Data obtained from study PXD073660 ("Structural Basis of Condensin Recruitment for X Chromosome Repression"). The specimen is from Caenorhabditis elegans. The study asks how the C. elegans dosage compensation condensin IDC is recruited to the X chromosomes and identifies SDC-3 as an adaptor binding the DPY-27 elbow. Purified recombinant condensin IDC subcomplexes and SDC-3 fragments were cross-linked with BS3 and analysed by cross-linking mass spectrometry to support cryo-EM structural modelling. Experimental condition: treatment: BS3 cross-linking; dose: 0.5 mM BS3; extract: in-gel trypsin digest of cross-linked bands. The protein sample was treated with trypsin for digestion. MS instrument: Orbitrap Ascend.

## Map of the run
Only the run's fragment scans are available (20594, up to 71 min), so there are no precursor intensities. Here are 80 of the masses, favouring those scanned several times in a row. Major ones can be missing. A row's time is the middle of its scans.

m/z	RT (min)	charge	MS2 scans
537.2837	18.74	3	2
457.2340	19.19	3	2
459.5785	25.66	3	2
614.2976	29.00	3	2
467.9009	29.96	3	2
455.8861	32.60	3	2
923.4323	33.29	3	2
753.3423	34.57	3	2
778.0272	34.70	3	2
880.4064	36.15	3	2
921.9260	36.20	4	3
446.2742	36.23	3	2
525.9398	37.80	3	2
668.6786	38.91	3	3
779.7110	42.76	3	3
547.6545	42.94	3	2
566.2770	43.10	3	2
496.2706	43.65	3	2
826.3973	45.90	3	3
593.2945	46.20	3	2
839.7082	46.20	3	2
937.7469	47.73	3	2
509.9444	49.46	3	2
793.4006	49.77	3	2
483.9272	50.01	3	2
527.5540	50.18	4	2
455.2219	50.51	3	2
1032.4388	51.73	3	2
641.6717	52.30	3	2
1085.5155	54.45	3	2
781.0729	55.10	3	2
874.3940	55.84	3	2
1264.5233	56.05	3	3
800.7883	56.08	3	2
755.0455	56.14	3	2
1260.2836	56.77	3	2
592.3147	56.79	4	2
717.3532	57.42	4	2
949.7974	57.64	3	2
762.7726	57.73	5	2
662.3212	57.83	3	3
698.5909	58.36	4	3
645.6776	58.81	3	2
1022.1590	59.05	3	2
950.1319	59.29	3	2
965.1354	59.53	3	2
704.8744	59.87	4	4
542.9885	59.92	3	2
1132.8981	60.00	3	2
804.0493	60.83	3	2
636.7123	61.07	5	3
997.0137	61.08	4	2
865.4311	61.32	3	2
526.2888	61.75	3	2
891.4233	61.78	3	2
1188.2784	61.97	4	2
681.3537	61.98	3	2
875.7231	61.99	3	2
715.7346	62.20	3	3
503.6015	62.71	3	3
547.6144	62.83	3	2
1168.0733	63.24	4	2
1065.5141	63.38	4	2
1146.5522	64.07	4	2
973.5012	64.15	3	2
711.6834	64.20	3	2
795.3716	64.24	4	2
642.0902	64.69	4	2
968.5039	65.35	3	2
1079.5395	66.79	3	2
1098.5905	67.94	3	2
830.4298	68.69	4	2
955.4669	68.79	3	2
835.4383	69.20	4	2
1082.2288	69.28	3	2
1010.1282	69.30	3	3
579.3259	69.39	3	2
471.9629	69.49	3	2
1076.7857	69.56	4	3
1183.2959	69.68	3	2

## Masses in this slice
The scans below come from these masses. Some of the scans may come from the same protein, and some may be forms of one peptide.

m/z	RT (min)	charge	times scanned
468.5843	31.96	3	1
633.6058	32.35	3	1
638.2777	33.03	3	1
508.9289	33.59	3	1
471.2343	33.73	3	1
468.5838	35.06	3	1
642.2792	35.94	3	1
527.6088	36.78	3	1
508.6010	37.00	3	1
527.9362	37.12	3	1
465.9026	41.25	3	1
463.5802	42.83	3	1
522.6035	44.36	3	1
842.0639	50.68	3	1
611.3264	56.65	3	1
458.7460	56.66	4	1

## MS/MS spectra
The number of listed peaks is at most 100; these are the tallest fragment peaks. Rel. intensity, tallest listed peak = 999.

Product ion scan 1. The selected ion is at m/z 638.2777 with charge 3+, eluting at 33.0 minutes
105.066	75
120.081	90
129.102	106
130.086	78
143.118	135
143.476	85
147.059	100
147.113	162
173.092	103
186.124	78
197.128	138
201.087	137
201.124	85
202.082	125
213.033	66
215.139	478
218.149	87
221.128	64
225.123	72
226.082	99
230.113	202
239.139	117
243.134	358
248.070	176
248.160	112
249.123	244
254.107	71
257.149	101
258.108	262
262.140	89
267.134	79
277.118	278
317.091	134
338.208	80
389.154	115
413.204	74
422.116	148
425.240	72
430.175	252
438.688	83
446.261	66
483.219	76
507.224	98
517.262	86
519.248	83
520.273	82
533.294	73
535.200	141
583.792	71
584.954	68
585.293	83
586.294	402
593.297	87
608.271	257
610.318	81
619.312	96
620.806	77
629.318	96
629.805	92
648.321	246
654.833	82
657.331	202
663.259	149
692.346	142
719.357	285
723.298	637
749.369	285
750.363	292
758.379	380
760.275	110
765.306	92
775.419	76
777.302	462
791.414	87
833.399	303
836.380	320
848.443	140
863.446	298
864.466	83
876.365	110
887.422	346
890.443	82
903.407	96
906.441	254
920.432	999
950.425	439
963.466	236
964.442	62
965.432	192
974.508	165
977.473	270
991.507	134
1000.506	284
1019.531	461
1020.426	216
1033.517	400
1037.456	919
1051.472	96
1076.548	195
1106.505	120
Explained peaks: 147.11 is y1 +K; 218.15 is y2 +A; 507.22 is y4 +C[+57.0215]E; 608.27 is y5 +T; 723.30 is y6 +D; 836.38 is y7 +L; 950.43 is y8 +N; 1037.46 is y9 +S; 248.07 is b2 +SC[+57.0215]; 422.12 is b3 +C[+71.0371]; 535.20 is b4 +I; 663.26 is b5 +Q; 777.30 is b6 +N; 876.37 is b7 +V; 129.10 is y1-18; 130.09 is y1-17; 201.12 is y2-17; 1020.43 is y9-17; 760.28 is b6-17
Call: SC[+57.0215]C[+71.0371]IQNVSNLDTC[+57.0215]EAK, 0.90

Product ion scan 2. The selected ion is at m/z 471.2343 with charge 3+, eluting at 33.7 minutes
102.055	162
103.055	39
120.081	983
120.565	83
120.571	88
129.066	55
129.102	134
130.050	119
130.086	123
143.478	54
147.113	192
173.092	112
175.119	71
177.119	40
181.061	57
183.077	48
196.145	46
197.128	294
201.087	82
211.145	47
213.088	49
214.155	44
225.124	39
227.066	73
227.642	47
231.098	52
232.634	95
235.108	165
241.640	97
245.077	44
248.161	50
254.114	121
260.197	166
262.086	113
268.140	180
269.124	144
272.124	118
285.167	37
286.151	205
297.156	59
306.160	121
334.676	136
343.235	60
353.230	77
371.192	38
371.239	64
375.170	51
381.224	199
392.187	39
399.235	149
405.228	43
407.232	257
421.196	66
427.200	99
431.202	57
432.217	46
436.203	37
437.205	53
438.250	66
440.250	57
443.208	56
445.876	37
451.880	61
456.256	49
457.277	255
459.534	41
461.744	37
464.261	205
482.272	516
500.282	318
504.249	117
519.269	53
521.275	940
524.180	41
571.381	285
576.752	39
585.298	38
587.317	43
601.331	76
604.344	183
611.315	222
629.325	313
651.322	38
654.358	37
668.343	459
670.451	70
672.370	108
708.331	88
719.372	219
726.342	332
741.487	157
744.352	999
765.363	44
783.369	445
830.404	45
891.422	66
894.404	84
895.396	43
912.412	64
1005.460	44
Explained peaks: 147.11 is y1 +K; 260.20 is y2 +L; 407.23 is y3 +M[+15.9949]; 521.28 is y4 +N; 668.34 is y5 +F; 334.68 is y5(2+); 783.37 is y6 +D; 392.19 is y6(2+); 912.41 is y7 +E; 286.15 is b2 +ER; 399.24 is b3 +I; 500.28 is b4 +T; 629.33 is b5 +E; 744.35 is b6 +D; 891.42 is b7 +F; 1005.46 is b8 +N; 576.75 is b9(2+) +M[+15.9949]; 129.10 is y1-18; 130.09 is y1-17; 343.24 is y3-64; 457.28 is y4-64; 504.25 is y4-17; 604.34 is y5-64; 651.32 is y5-17; 719.37 is y6-64; 765.36 is y6-18; 894.40 is y7-18; 268.14 is b2-18; 269.12 is b2-17; 381.22 is b3-18; 482.27 is b4-18; 241.64 is b4-18(2+); 611.32 is b5-18; 306.16 is b5-18(2+); 726.34 is b6-18; 437.21 is b7-18(2+); 102.06 is a1; 371.24 is a3; 601.33 is a5; 213.09 is TE-18 internal; 227.07 is ED-18 internal; 231.10 is TE internal; 245.08 is ED internal; 262.09 is NM[+15.9949] internal; 375.17 is NM[+15.9949]L internal; 524.18 is DFNM[+15.9949] internal; 120.08 is immonium F
Call: ERITEDFNM[+15.9949]LK, 0.99

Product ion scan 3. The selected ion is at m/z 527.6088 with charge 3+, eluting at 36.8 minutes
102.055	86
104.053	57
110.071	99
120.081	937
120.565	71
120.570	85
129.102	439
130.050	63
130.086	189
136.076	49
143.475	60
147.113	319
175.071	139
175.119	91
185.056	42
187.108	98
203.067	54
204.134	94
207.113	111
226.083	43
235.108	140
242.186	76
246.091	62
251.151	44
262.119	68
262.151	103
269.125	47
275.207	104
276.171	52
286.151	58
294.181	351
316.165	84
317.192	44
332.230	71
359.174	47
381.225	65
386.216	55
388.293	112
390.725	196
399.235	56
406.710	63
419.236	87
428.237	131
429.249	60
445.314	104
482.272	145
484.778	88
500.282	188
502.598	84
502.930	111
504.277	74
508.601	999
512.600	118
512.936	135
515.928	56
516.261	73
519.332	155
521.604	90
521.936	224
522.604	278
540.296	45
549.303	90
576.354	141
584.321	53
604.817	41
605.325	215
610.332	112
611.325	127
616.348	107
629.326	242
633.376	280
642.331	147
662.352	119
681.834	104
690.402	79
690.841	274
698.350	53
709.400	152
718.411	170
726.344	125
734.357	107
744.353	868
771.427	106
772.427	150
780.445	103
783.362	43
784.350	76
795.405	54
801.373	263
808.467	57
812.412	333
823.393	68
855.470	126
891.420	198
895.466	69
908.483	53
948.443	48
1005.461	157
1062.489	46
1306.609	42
Relative to scan 2, this peptide measures about 169.12 Da heavier. The peaks in common include scan 2's b2, b3, b4, b5 and y1.
Explained peaks: 147.11 is y1 +K; 275.21 is y2 +K; 388.29 is y3 +L; 519.33 is y4 +M; 633.38 is y5 +N; 317.19 is y5(2+); 780.45 is y6 +F; 390.73 is y6(2+); 286.15 is b2 +ER; 399.24 is b3 +I; 500.28 is b4 +T; 629.33 is b5 +E; 801.37 is b6 +D[+57.0215]; 948.44 is b7 +F; 1062.49 is b8 +N; 1306.61 is b10 +ML; 129.10 is y1-18; 130.09 is y1-17; 616.35 is y5-17; 269.13 is b2-17; 381.23 is b3-18; 482.27 is b4-18; 783.36 is b6-18; 784.35 is b6-17; 102.06 is a1; 521.60 is precursor-18(3+); 521.94 is precursor-17(3+); 359.17 is NML internal; 104.05 is immonium M; 120.08 is immonium F
Call: ERITED[+57.0215]FNMLKK, 0.65; else ERITE[+57.0215]DFNMLKK, 0.05
The fragments leave the site open.

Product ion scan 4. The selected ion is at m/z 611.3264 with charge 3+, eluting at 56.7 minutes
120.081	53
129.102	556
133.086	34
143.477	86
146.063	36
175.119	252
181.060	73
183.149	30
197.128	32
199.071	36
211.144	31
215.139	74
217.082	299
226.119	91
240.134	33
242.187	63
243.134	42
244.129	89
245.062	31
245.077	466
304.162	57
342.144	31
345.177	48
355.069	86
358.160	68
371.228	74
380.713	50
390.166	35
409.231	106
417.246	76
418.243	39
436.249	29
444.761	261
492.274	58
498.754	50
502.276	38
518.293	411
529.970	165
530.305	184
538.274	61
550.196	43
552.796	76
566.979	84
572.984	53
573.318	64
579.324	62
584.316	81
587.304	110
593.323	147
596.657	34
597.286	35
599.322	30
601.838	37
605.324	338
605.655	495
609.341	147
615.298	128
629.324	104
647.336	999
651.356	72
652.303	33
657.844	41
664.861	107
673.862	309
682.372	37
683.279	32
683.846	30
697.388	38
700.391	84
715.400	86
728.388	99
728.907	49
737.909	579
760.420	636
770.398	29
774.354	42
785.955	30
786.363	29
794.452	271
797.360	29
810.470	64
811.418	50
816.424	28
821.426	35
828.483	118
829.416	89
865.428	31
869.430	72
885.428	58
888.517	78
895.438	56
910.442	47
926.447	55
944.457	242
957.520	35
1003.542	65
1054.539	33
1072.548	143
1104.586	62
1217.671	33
Explained peaks: 175.12 is y1 +R; 304.16 is y2 +E; 417.25 is y3 +L; 518.29 is y4 +T; 647.34 is y5 +E; 760.42 is y6 +I; 380.71 is y6(2+); 888.52 is y7 +K; 444.76 is y7(2+); 1003.54 is y8 +D; 502.28 is y8(2+); 1104.59 is y9 +T; 552.80 is y9(2+); 1217.67 is y10 +L; 609.34 is y10(2+); 673.86 is y11(2+) +E; 737.91 is y12(2+) +K; 492.27 is y12(3+); 794.45 is y13(2+) +I; 529.97 is y13(3+); 572.98 is y14(3+) +E; 245.08 is b2 +DE; 358.16 is b3 +I; 615.30 is b5 +KE; 728.39 is b6 +L; 944.46 is b8 +TD; 1072.55 is b9 +K; 593.32 is b10(2+) +I; 657.84 is b11(2+) +E; 629.32 is y5-18; 436.25 is y7-17(2+); 664.86 is y11-18(2+); 728.91 is y12-18(2+); 597.29 is b5-18; 811.42 is b7-18; 926.45 is b8-18; 1054.54 is b9-18; 584.32 is b10-18(2+); 217.08 is a2; 587.30 is a5; 700.39 is a6; 605.32 is precursor-18(3+); 605.66 is precursor-17(3+); 197.13 is LT-18 internal; 215.14 is LT internal; 242.19 is IK internal; 243.13 is EI internal; 244.13 is DK internal; 345.18 is TDK internal; 371.23 is EIK internal; 530.31 is y13(3+) M+1; 573.32 is y14(3+) M+1
Call: DEIKELTDKIETLER, 0.99

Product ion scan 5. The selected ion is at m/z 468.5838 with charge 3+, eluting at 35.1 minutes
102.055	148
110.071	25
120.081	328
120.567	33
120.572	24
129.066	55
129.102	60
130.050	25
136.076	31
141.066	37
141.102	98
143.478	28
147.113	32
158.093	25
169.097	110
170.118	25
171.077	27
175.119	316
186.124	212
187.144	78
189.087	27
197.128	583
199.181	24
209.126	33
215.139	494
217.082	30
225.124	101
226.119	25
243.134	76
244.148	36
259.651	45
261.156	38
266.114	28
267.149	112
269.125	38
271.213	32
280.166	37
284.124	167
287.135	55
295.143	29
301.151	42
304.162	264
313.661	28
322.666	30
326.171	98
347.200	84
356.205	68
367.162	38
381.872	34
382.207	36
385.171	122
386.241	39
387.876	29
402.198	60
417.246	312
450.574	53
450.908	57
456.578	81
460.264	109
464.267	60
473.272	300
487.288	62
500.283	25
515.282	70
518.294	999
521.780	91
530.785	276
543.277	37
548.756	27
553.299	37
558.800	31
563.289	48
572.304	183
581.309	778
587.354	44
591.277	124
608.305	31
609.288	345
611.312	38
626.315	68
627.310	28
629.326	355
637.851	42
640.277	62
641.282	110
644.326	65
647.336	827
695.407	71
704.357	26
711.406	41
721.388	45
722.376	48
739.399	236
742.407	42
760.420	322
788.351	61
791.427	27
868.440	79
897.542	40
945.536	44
Relative to scan 4, the neutral mass is about 428.23 Da lighter. Shared peaks include that scan's y1, y2, y3, y4, y5 and y6. Shifted by that mass: scan 4's b9 to 644.33 (b5 here).
Explained peaks: 175.12 is y1 +R; 304.16 is y2 +E; 417.25 is y3 +L; 209.13 is y3(2+); 518.29 is y4 +T; 259.65 is y4(2+); 647.34 is y5 +E; 760.42 is y6 +I; 945.54 is y7 +K[+57.0215]; 473.27 is y7(2+); 530.79 is y8(2+) +D; 581.31 is y9(2+) +T; 387.88 is y9(3+); 637.85 is y10(2+) +L; 243.13 is b2 +EL; 644.33 is b5 +TDK[+57.0215]; 322.67 is b5(2+); 158.09 is y1-17; 287.14 is y2-17; 500.28 is y4-18; 629.33 is y5-18; 742.41 is y6-18; 464.27 is y7-18(2+); 521.78 is y8-18(2+); 572.30 is y9-18(2+); 225.12 is b2-18; 326.17 is b3-18; 626.32 is b5-18; 313.66 is b5-18(2+); 739.40 is b6-18; 868.44 is b7-18; 102.06 is a1; 215.14 is a2; 189.09 is TD-28 internal; 217.08 is TD internal; 301.15 is DK[+57.0215] internal; 402.20 is TDK[+57.0215] internal; 515.28 is LTDK[+57.0215] internal; 543.28 is DK[+57.0215]IE internal
Call: ELTDK[+57.0215]IETLER, 0.90

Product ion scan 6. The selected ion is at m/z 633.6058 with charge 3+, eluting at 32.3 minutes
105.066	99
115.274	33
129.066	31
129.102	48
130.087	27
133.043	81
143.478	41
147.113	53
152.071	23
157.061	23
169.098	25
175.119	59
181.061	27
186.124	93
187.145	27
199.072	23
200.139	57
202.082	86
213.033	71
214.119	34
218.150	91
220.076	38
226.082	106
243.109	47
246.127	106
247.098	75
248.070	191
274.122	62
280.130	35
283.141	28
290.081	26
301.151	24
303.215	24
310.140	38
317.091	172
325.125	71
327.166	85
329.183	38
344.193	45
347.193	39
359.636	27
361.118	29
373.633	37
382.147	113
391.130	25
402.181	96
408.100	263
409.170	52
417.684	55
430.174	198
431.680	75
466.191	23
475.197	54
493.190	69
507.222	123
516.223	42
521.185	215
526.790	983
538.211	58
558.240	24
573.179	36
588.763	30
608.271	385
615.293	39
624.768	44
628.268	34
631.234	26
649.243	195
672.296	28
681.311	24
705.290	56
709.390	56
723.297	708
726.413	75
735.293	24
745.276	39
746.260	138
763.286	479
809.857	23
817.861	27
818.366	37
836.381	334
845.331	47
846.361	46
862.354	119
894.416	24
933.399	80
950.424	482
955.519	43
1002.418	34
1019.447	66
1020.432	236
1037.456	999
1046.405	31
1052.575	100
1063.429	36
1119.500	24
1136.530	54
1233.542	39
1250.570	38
Against scan 1, this peptide measures about 14.02 Da lighter. The peaks in common include scan 1's y1, y2, y4, y5, y6, y7, y8 and y9. Shifted by that mass: scan 1's b3 to 408.10, b4 to 521.19, b5 to 649.24, b6 to 763.29, b7 to 862.35.
Explained peaks: 147.11 is y1 +K; 218.15 is y2 +A; 347.19 is y3 +E; 507.22 is y4 +C[+57.0215]; 608.27 is y5 +T; 723.30 is y6 +D; 836.38 is y7 +L; 950.42 is y8 +N; 1037.46 is y9 +S; 1136.53 is y10 +V; 1250.57 is y11 +N; 248.07 is b2 +SC[+57.0215]; 408.10 is b3 +C[+57.0215]; 521.19 is b4 +I; 649.24 is b5 +Q; 763.29 is b6 +N; 862.35 is b7 +V; 1063.43 is b9 +SN; 129.10 is y1-18; 130.09 is y1-17; 200.14 is y2-18; 329.18 is y3-18; 705.29 is y6-18; 818.37 is y7-18; 933.40 is y8-17; 1019.45 is y9-18; 1020.43 is y9-17; 1119.50 is y10-17; 1233.54 is y11-17; 817.86 is y14-17(2+); 631.23 is b5-18; 745.28 is b6-18; 746.26 is b6-17; 845.33 is b7-17; 1046.41 is b9-17; 220.08 is a2; 493.19 is a4; 735.29 is a6; 186.12 is NV-28 internal; 202.08 is SN internal; 214.12 is NV internal; 243.11 is QN internal; 246.13 is C[+57.0215]I-28 internal; 274.12 is C[+57.0215]I internal; 283.14 is NVS-18 internal; 290.08 is C[+57.0215]E internal; 301.15 is NVS internal; 361.12 is C[+57.0215]EA internal; 391.13 is TC[+57.0215]E internal; 402.18 is C[+57.0215]IQ internal; 516.22 is C[+57.0215]IQN internal; 133.04 is immonium C(cam)
Call: SC[+57.0215]C[+57.0215]IQNVSNLDTC[+57.0215]EAK, 0.99

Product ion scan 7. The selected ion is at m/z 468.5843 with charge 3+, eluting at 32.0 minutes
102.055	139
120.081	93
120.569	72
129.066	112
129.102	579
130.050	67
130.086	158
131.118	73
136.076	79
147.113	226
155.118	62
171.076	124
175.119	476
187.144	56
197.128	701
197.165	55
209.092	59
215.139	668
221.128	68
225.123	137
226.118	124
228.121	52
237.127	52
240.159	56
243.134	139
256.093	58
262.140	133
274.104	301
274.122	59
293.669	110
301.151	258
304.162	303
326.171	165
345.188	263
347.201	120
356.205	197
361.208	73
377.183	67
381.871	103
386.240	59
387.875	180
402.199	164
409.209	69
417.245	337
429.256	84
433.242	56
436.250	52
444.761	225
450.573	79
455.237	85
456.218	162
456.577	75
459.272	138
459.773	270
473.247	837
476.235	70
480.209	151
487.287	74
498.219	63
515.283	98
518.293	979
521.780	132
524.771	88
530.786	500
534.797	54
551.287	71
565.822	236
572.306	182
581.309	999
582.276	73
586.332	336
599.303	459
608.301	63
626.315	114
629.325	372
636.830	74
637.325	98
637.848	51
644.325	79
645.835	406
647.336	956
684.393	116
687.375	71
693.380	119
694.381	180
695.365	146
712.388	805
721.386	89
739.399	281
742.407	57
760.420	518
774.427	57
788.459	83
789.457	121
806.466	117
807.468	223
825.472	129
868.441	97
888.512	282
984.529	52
The same precursor as scan 5, but 3 min earlier. A modification may sit on another residue here, which would move the fragments between the two sites. The peaks in common include scan 5's y3, y4, y5, y6, y8(2+), y9(2+), y9(3+) and y10(2+).
Explained peaks: 175.12 is y1 +R; 304.16 is y2 +E; 417.25 is y3 +L; 518.29 is y4 +T; 647.34 is y5 +E; 760.42 is y6 +I; 888.51 is y7 +K; 444.76 is y7(2+); 530.79 is y8(2+) +D[+57.0215]; 581.31 is y9(2+) +T; 387.88 is y9(3+); 637.85 is y10(2+) +L; 243.13 is b2 +EL; 644.33 is b5 +TD[+57.0215]K; 629.33 is y5-18; 742.41 is y6-18; 436.25 is y7-17(2+); 521.78 is y8-18(2+); 572.31 is y9-18(2+); 225.12 is b2-18; 326.17 is b3-18; 498.22 is b4-18; 626.32 is b5-18; 739.40 is b6-18; 868.44 is b7-18; 102.06 is a1; 215.14 is a2; 256.09 is TD[+57.0215]-18 internal; 274.10 is TD[+57.0215] internal; 301.15 is D[+57.0215]K internal; 402.20 is TD[+57.0215]K internal; 515.28 is LTD[+57.0215]K internal
Call: ELTD[+57.0215]KIETLER, 0.90

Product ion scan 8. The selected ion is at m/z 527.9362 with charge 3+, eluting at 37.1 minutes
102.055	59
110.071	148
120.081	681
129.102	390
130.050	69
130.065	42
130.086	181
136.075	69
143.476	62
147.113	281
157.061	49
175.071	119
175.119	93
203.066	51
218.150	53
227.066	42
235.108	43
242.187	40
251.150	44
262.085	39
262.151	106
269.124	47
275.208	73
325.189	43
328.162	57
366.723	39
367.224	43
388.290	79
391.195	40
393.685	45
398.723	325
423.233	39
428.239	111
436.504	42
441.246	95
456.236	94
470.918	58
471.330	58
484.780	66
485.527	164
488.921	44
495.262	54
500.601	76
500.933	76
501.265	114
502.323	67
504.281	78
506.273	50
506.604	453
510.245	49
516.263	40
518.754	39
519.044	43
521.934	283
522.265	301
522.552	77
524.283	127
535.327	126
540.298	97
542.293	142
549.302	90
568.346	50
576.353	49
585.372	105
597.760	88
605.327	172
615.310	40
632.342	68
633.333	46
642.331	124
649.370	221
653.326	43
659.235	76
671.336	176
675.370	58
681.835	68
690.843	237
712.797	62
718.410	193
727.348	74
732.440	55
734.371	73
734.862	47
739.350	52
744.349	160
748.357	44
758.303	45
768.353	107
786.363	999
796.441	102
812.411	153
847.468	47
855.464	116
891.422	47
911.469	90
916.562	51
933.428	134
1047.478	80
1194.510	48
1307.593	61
Explained peaks: 147.11 is y1 +K; 275.21 is y2 +K; 388.29 is y3 +L; 535.33 is y4 +M[+15.9949]; 649.37 is y5 +N; 325.19 is y5(2+); 796.44 is y6 +F; 398.72 is y6(2+); 911.47 is y7 +D; 456.24 is y7(2+); 470.92 is y11(3+); 328.16 is b2 +[+42.0106]-ER; 441.25 is b3 +I; 542.29 is b4 +T; 671.34 is b5 +E; 786.36 is b6 +D; 393.69 is b6(2+); 933.43 is b7 +F; 1047.48 is b8 +N; 1194.51 is b9 +M[+15.9949]; 597.76 is b9(2+); 1307.59 is b10 +L; 129.10 is y1-18; 130.09 is y1-17; 471.33 is y4-64; 585.37 is y5-64; 632.34 is y5-17; 732.44 is y6-64; 366.72 is y6-64(2+); 847.47 is y7-64; 423.23 is b3-18; 524.28 is b4-18; 653.33 is b5-18; 768.35 is b6-18; 506.60 is precursor-64(3+); 521.93 is precursor-18(3+); 522.27 is precursor-17(3+); 242.19 is LK internal; 262.09 is NM[+15.9949] internal; 102.06 is immonium E; 120.08 is immonium F
Call: [+42.0106]-ERITEDFNM[+15.9949]LKK, 0.80

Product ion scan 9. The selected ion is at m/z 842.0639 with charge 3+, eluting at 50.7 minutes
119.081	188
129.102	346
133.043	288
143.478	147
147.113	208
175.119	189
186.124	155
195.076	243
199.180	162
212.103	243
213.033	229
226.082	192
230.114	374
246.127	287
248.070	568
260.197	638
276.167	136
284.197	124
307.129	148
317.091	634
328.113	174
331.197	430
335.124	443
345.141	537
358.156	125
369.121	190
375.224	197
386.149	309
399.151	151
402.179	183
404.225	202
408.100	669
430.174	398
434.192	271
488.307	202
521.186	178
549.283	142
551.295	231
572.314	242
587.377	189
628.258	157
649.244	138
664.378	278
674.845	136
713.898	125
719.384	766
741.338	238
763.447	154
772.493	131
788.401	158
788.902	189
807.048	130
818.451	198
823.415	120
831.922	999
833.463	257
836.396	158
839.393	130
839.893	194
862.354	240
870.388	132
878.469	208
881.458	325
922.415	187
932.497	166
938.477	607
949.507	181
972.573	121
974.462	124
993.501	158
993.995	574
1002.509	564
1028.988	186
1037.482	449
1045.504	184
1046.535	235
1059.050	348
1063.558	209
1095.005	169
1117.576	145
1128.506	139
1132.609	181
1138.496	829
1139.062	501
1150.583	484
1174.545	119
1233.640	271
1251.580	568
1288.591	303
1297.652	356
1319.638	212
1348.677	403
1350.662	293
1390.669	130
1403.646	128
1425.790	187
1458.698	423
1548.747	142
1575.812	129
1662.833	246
Relative to scan 6, this peptide measures about 625.37 Da heavier. Recurring here: that scan's b2, b3, b4, b5, b7 and y1. Moved by the same mass: that scan's y3 to 972.57 (y8 here), y4 to 1132.61 (y9 here), y5 to 1233.64 (y10 here), y6 to 1348.68 (y11 here), y8 to 1575.81 (y13 here).
Explained peaks: 147.11 is y1 +K; 260.20 is y2 +I; 375.22 is y3 +D; 488.31 is y4 +L; 587.38 is y5 +V; 772.49 is y6 +K[+57.0215]; 972.57 is y8 +EA; 1132.61 is y9 +C[+57.0215]; 1233.64 is y10 +T; 1348.68 is y11 +D; 674.85 is y11(2+); 1575.81 is y13 +NL; 788.40 is y13(2+); 1662.83 is y14 +S; 831.92 is y14(2+); 881.46 is y15(2+) +V; 938.48 is y16(2+) +N; 1002.51 is y17(2+) +Q; 1059.05 is y18(2+) +I; 1139.06 is y19(2+) +C[+57.0215]; 248.07 is b2 +SC[+57.0215]; 408.10 is b3 +C[+57.0215]; 521.19 is b4 +I; 649.24 is b5 +Q; 862.35 is b7 +NV; 129.10 is y1-18; 823.42 is y14-17(2+); 993.50 is y17-18(2+); 994.00 is y17-17(2+); 836.40 is precursor-17(3+); 402.18 is C[+57.0215]IQ internal; 133.04 is immonium C(cam); 788.90 is y13(2+) M+1
Call: SC[+57.0215]C[+57.0215]IQNVSNLDTC[+57.0215]EAK[+57.0215]VLDIK, 0.90

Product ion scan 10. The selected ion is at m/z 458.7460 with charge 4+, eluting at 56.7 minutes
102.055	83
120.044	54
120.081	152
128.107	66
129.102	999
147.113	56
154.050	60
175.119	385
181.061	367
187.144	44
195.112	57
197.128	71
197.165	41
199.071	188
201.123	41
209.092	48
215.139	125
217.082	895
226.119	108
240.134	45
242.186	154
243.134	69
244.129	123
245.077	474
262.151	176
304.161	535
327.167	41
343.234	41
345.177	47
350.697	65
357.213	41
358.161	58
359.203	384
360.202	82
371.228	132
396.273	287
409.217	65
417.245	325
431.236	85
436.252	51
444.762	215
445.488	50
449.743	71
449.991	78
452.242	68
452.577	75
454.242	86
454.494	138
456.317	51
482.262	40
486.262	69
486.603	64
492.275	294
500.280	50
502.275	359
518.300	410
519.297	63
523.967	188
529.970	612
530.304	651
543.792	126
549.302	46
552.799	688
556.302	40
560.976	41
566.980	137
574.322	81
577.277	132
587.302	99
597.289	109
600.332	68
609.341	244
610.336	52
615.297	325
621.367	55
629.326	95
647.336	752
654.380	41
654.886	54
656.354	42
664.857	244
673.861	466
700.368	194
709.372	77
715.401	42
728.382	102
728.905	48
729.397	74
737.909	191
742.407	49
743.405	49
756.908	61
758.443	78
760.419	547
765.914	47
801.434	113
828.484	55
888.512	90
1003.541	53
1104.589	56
Same neutral mass as scan 4, at another charge and at about the same time. Recurring here: scan 4's y8(2+), y9, y9(2+), y10(2+), y11(2+), y12(2+), y12(3+) and y13(3+).
Explained peaks: 175.12 is y1 +R; 304.16 is y2 +E; 417.25 is y3 +L; 647.34 is y5 +ET; 760.42 is y6 +I; 888.51 is y7 +K; 444.76 is y7(2+); 1003.54 is y8 +D; 502.28 is y8(2+); 1104.59 is y9 +T; 552.80 is y9(2+); 609.34 is y10(2+) +L; 673.86 is y11(2+) +E; 737.91 is y12(2+) +K; 492.28 is y12(3+); 529.97 is y13(3+) +I; 245.08 is b2 +DE; 358.16 is b3 +I; 615.30 is b5 +KE; 728.38 is b6 +L; 500.28 is y4-18; 629.33 is y5-18; 742.41 is y6-18; 436.25 is y7-17(2+); 543.79 is y9-18(2+); 600.33 is y10-18(2+); 664.86 is y11-18(2+); 728.91 is y12-18(2+); 729.40 is y12-17(2+); 597.29 is b5-18; 217.08 is a2; 587.30 is a5; 454.24 is precursor-18(4+); 454.49 is precursor-17(4+); 187.14 is LT-28 internal; 197.13 is LT-18 internal; 215.14 is LT internal; 242.19 is IK internal; 243.13 is EI internal; 244.13 is DK internal; 327.17 is TDK-18 internal; 345.18 is TDK internal; 357.21 is DKI internal; 371.23 is EIK internal; 102.06 is immonium E; 530.30 is y13(3+) M+1
Call: DEIKELTDKIETLER, 0.99

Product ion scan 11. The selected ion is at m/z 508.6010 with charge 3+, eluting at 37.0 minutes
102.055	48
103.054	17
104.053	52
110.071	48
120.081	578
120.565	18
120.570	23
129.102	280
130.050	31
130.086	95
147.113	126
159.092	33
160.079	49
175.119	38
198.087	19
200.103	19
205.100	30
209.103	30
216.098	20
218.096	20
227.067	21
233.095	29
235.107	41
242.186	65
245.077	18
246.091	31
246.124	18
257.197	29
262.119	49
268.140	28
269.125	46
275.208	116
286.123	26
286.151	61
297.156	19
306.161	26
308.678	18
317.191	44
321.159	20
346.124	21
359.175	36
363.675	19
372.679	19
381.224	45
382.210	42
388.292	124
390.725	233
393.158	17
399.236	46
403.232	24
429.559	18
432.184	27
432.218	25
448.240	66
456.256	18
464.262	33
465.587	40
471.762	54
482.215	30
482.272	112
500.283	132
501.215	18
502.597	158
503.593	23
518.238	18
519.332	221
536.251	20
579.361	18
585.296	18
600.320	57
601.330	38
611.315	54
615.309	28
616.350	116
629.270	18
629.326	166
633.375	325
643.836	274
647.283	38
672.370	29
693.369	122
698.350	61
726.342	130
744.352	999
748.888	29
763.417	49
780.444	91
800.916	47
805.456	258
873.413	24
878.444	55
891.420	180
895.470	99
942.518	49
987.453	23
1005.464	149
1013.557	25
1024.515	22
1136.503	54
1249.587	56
Against scan 2, this peptide measures about 112.10 Da heavier. Recurring here: that scan's b2, b3, b4, b5, b6, b7, b8 and y1. Shifted by that mass, divided by the ion's charge: scan 2's y3 to 519.33 (y4 here), y4 to 633.38 (y5 here), y5 to 780.44 (y6 here), y5(2+) to 390.73 (y6(2+) here), y6 to 895.47 (y7 here).
Explained peaks: 147.11 is y1 +K; 275.21 is y2 +K; 388.29 is y3 +L; 519.33 is y4 +M; 633.38 is y5 +N; 317.19 is y5(2+); 780.44 is y6 +F; 390.73 is y6(2+); 895.47 is y7 +D; 448.24 is y7(2+); 1024.52 is y8 +E; 465.59 is y11(3+) +RIT; 286.15 is b2 +ER; 399.24 is b3 +I; 500.28 is b4 +T; 629.33 is b5 +E; 744.35 is b6 +D; 372.68 is b6(2+); 891.42 is b7 +F; 1005.46 is b8 +N; 1136.50 is b9 +M; 1249.59 is b10 +L; 129.10 is y1-18; 130.09 is y1-17; 257.20 is y2-18; 616.35 is y5-17; 308.68 is y5-17(2+); 763.42 is y6-17; 878.44 is y7-17; 268.14 is b2-18; 269.13 is b2-17; 381.22 is b3-18; 382.21 is b3-17; 482.27 is b4-18; 611.32 is b5-18; 306.16 is b5-18(2+); 726.34 is b6-18; 363.68 is b6-18(2+); 873.41 is b7-18; 987.45 is b8-18; 102.06 is a1; 601.33 is a5; 502.60 is precursor-18(3+); 218.10 is NM-28 internal; 227.07 is ED-18 internal; 242.19 is LK internal; 245.08 is ED internal; 246.09 is NM internal; 262.12 is FN internal; 346.12 is TED internal; 359.18 is NML internal; 393.16 is FNM internal; 104.05 is immonium M; 120.08 is immonium F
Call: ERITEDFNMLKK, 0.99
Probable second peptide in the scan: MTAQSQVSWAHPEYIKR (4+, m/z 508.76): 175.12 is y1; 233.10 is b2; 579.36 is y4; 647.28 is b6; 805.46 is y6; 942.52 is y7; 1013.56 is y8

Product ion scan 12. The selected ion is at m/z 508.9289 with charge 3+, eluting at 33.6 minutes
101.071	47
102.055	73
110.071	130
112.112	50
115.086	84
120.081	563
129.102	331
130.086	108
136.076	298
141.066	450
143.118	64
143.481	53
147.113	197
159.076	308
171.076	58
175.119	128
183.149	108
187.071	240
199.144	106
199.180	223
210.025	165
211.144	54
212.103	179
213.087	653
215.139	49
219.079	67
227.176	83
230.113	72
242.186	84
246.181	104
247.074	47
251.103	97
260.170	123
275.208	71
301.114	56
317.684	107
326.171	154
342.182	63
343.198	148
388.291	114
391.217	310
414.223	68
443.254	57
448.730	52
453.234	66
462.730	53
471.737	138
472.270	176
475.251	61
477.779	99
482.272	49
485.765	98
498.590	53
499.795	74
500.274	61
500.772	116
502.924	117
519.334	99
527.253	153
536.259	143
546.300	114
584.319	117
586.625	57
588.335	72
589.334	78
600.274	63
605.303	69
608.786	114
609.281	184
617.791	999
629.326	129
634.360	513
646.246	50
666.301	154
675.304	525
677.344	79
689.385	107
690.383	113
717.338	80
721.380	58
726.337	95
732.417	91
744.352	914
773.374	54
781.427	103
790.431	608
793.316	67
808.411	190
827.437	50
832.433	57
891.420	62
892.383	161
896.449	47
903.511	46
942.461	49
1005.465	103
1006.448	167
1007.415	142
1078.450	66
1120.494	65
Compared with scan 11, this peptide measures about 0.98 Da heavier. The peaks in common include scan 11's b5, b6, b7, y1, y2, y3 and y4. Shifted by that mass, divided by the ion's charge: that scan's b8 to 1006.45, y5 to 634.36, y5(2+) to 317.68, y6 to 781.43, y6(2+) to 391.22.
Explained peaks: 147.11 is y1 +K; 275.21 is y2 +K; 388.29 is y3 +L; 519.33 is y4 +M; 260.17 is y4(2+); 634.36 is y5 +N[+0.9840]; 317.68 is y5(2+); 781.43 is y6 +F; 391.22 is y6(2+); 896.45 is y7 +D; 448.73 is y7(2+); 629.33 is b5; 744.35 is b6 +D; 891.42 is b7 +F; 1006.45 is b8 +N[+0.9840]; 129.10 is y1-18; 130.09 is y1-17; 482.27 is b4-18; 726.34 is b6-18; 102.06 is a1; 502.92 is precursor-18(3+); 120.08 is immonium F
Call: ERITEDFN[+0.9840]MLKK, 0.99

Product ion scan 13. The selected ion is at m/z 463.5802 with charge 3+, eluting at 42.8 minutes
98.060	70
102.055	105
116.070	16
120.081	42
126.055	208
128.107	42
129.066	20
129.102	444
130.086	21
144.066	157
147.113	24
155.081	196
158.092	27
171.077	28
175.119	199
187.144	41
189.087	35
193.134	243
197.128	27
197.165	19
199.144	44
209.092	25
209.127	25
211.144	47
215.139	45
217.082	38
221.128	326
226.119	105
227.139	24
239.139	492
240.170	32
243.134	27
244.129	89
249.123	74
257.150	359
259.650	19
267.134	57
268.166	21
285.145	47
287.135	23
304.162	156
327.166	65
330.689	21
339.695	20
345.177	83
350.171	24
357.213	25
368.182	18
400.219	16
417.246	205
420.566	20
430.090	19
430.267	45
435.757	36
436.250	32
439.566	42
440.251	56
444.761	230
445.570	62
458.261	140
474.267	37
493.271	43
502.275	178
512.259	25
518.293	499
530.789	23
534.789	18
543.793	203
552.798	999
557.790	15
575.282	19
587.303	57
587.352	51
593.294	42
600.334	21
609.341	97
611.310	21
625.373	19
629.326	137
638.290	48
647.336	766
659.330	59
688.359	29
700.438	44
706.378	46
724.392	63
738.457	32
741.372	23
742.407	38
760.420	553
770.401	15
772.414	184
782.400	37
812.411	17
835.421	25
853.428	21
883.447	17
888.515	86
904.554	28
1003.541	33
Against scan 5, the neutral mass is about 15.01 Da lighter. Recurring here: that scan's y1, y2, y3, y3(2+), y4, y4(2+), y5 and y6.
Explained peaks: 175.12 is y1 +R; 304.16 is y2 +E; 417.25 is y3 +L; 209.13 is y3(2+); 518.29 is y4 +T; 259.65 is y4(2+); 647.34 is y5 +E; 760.42 is y6 +I; 888.52 is y7 +K; 444.76 is y7(2+); 1003.54 is y8 +D; 502.28 is y8(2+); 552.80 is y9(2+) +T; 609.34 is y10(2+) +L; 285.15 is b2 +[+42.0106]-EL; 158.09 is y1-17; 287.14 is y2-17; 400.22 is y3-17; 435.76 is y7-18(2+); 436.25 is y7-17(2+); 493.27 is y8-18(2+); 543.79 is y9-18(2+); 600.33 is y10-18(2+); 267.13 is b2-18; 368.18 is b3-18; 611.31 is b5-18; 724.39 is b6-18; 853.43 is b7-18; 144.07 is a1; 257.15 is a2; 187.14 is LT-28 internal; 189.09 is TD-28 internal; 197.13 is LT-18 internal; 215.14 is LT internal; 217.08 is TD internal; 243.13 is IE internal; 244.13 is DK internal; 327.17 is TDK-18 internal; 345.18 is TDK internal; 357.21 is DKI internal; 458.26 is LTDK internal; 102.06 is immonium E
Call: [+42.0106]-ELTDKIETLER, 0.85

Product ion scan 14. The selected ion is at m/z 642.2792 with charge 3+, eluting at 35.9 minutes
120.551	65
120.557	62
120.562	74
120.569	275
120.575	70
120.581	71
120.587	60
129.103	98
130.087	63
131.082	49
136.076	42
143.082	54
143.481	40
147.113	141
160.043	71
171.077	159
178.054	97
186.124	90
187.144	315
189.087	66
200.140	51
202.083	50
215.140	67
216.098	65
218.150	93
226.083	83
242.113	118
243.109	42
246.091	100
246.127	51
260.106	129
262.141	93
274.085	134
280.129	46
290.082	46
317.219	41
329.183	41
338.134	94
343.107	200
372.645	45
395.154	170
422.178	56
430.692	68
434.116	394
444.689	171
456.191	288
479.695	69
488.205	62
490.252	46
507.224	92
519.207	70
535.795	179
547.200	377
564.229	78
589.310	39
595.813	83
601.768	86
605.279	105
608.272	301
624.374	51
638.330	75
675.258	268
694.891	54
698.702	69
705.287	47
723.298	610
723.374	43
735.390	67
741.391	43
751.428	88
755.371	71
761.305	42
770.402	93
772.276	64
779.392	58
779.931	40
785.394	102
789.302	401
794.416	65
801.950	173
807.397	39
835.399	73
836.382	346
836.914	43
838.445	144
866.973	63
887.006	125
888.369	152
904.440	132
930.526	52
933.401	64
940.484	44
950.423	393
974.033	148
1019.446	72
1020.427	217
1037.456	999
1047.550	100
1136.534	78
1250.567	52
Compared with scan 6, this peptide measures about 26.02 Da heavier. Shared peaks include that scan's y4, y5, y6, y7, y8, y9, y10 and y11. Shifted by that mass: scan 6's b2 to 274.09, b3 to 434.12, b4 to 547.20, b5 to 675.26, b6 to 789.30.
Explained peaks: 147.11 is y1 +K; 218.15 is y2 +A; 507.22 is y4 +C[+57.0215]E; 608.27 is y5 +T; 723.30 is y6 +D; 836.38 is y7 +L; 950.42 is y8 +N; 1037.46 is y9 +S; 1136.53 is y10 +V; 1250.57 is y11 +N; 274.09 is b2 +[+26.0157]-SC[+57.0215]; 434.12 is b3 +C[+57.0215]; 547.20 is b4 +I; 675.26 is b5 +Q; 789.30 is b6 +N; 888.37 is b7 +V; 129.10 is y1-18; 130.09 is y1-17; 200.14 is y2-18; 329.18 is y3-18; 705.29 is y6-18; 933.40 is y8-17; 1019.45 is y9-18; 1020.43 is y9-17; 772.28 is b6-17; 246.09 is a2; 519.21 is a4; 761.31 is a6; 202.08 is SN internal; 243.11 is QN internal; 290.08 is C[+57.0215]E internal
Call: [+26.0157]-SC[+57.0215]C[+57.0215]IQNVSNLDTC[+57.0215]EAK, 0.85

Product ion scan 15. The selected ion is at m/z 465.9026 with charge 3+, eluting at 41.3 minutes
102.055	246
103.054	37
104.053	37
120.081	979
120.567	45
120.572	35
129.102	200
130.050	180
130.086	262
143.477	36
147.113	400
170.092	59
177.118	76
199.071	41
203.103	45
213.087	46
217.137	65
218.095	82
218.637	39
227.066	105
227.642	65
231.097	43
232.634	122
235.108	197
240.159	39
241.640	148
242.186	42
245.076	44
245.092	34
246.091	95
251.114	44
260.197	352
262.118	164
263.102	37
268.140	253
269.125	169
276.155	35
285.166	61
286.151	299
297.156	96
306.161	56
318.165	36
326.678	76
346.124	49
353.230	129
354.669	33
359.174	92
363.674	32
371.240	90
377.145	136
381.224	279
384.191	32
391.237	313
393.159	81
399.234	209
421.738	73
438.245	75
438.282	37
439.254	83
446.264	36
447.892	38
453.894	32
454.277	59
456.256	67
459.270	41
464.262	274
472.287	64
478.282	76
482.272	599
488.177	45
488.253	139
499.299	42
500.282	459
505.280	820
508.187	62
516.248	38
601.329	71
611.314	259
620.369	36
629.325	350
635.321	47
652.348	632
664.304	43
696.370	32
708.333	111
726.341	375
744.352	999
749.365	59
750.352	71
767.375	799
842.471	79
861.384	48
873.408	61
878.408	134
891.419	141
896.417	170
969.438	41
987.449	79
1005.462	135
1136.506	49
Compared with scan 2, the neutral mass is about 16.00 Da lighter. Shared peaks include that scan's b3, b4, b5, b6, b7, b8, y1 and y2. Moved by the same mass, divided by the ion's charge: scan 2's y3 to 391.24, y4 to 505.28, y5 to 652.35, y5(2+) to 326.68, y6 to 767.38.
Explained peaks: 147.11 is y1 +K; 260.20 is y2 +L; 391.24 is y3 +M; 505.28 is y4 +N; 652.35 is y5 +F; 326.68 is y5(2+); 767.38 is y6 +D; 384.19 is y6(2+); 896.42 is y7 +E; 286.15 is b2 +ER; 399.23 is b3 +I; 500.28 is b4 +T; 629.33 is b5 +E; 744.35 is b6 +D; 891.42 is b7 +F; 1005.46 is b8 +N; 1136.51 is b9 +M; 129.10 is y1-18; 130.09 is y1-17; 242.19 is y2-18; 488.25 is y4-17; 635.32 is y5-17; 318.17 is y5-17(2+); 749.37 is y6-18; 750.35 is y6-17; 878.41 is y7-18; 268.14 is b2-18; 269.13 is b2-17; 381.22 is b3-18; 482.27 is b4-18; 241.64 is b4-18(2+); 611.31 is b5-18; 306.16 is b5-18(2+); 726.34 is b6-18; 363.67 is b6-18(2+); 873.41 is b7-18; 987.45 is b8-18; 102.06 is a1; 371.24 is a3; 472.29 is a4; 601.33 is a5; 203.10 is TE-28 internal; 213.09 is TE-18 internal; 218.10 is NM-28 internal; 227.07 is ED-18 internal; 231.10 is TE internal; 235.11 is DF-28 internal; 245.08 is ED internal; 246.09 is NM internal; 262.12 is FN internal; 263.10 is DF internal; 346.12 is TED internal; 359.17 is NML internal; 377.15 is DFN internal; 393.16 is FNM internal; 508.19 is DFNM internal; 104.05 is immonium M; 120.08 is immonium F
Call: ERITEDFNMLK, 0.99

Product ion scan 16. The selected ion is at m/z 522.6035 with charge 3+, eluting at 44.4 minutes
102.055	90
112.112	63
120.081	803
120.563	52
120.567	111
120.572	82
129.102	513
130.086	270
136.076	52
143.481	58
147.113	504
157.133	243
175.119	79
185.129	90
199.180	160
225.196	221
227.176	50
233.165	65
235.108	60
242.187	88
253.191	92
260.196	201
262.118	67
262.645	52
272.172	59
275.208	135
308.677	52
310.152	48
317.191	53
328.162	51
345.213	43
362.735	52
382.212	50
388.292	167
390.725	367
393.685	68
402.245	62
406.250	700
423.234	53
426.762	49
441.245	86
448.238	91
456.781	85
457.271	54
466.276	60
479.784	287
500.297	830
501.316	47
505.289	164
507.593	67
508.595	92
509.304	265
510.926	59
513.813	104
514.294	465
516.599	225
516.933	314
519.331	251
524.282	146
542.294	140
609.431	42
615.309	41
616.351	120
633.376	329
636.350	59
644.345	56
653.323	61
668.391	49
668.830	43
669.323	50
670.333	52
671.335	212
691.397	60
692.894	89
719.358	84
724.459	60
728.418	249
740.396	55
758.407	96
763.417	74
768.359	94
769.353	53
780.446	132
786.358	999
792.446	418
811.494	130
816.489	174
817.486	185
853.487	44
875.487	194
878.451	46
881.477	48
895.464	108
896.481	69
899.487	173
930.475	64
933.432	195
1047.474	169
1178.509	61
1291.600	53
Compared with scan 11, the neutral mass is about 42.01 Da heavier. Recurring here: that scan's y3, y4, y5, y5(2+), y6, y6(2+), y7 and y7(2+). Shifted by that mass: scan 11's b2 to 328.16, b3 to 441.25, b4 to 542.29, b5 to 671.34, b6 to 786.36.
Explained peaks: 147.11 is y1 +K; 275.21 is y2 +K; 388.29 is y3 +L; 519.33 is y4 +M; 633.38 is y5 +N; 317.19 is y5(2+); 780.45 is y6 +F; 390.73 is y6(2+); 895.46 is y7 +D; 448.24 is y7(2+); 328.16 is b2 +[+42.0106]-ER; 441.25 is b3 +I; 542.29 is b4 +T; 671.34 is b5 +E; 786.36 is b6 +D; 393.69 is b6(2+); 933.43 is b7 +F; 1047.47 is b8 +N; 1178.51 is b9 +M; 1291.60 is b10 +L; 129.10 is y1-18; 130.09 is y1-17; 616.35 is y5-17; 308.68 is y5-17(2+); 763.42 is y6-17; 382.21 is y6-17(2+); 878.45 is y7-17; 310.15 is b2-18; 423.23 is b3-18; 524.28 is b4-18; 262.65 is b4-18(2+); 653.32 is b5-18; 768.36 is b6-18; 516.60 is precursor-18(3+); 516.93 is precursor-17(3+); 242.19 is LK internal; 262.12 is FN internal; 102.06 is immonium E; 120.08 is immonium F
Call: [+42.0106]-ERITEDFNMLKK, 0.75

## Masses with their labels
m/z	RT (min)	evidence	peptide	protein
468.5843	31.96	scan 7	ELTD[+57.0215]KIETLER	mix-1
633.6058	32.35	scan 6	SC[+57.0215]C[+57.0215]IQNVSNLDTC[+57.0215]EAK	mix-1
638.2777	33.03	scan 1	SC[+57.0215]C[+71.0371]IQNVSNLDTC[+57.0215]EAK	mix-1
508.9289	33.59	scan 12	ERITEDFN[+0.9840]MLKK	mix-1
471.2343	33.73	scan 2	ERITEDFNM[+15.9949]LK	mix-1
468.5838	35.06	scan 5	ELTDK[+57.0215]IETLER	mix-1
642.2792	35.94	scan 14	[+26.0157]-SC[+57.0215]C[+57.0215]IQNVSNLDTC[+57.0215]EAK	mix-1
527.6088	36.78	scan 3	ERITED[+57.0215]FNMLKK (uncertain)	mix-1, if the peptide is right
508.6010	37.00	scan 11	ERITEDFNMLKK	mix-1
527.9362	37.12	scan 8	[+42.0106]-ERITEDFNM[+15.9949]LKK (uncertain)	mix-1, if the peptide is right
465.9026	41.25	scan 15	ERITEDFNMLK	mix-1
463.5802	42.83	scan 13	[+42.0106]-ELTDKIETLER	mix-1
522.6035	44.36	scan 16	[+42.0106]-ERITEDFNMLKK (uncertain)	mix-1, if the peptide is right
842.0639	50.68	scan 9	SC[+57.0215]C[+57.0215]IQNVSNLDTC[+57.0215]EAK[+57.0215]VLDIK	mix-1
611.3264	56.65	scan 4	DEIKELTDKIETLER	mix-1
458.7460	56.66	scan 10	DEIKELTDKIETLER	mix-1

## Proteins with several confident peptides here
- Scans 1, 2, 4, 5, 6, 7, 9, 10, 11, 12, 13, 14 and 15: 6 peptides of Mitotic chromosome and X-chromosome-associated protein mix-1 (mix-1, Q09591). These scans cover residues 982-1017 and 1021-1032 of its 1244 residues. Scans 3, 8 and 16 may belong here too.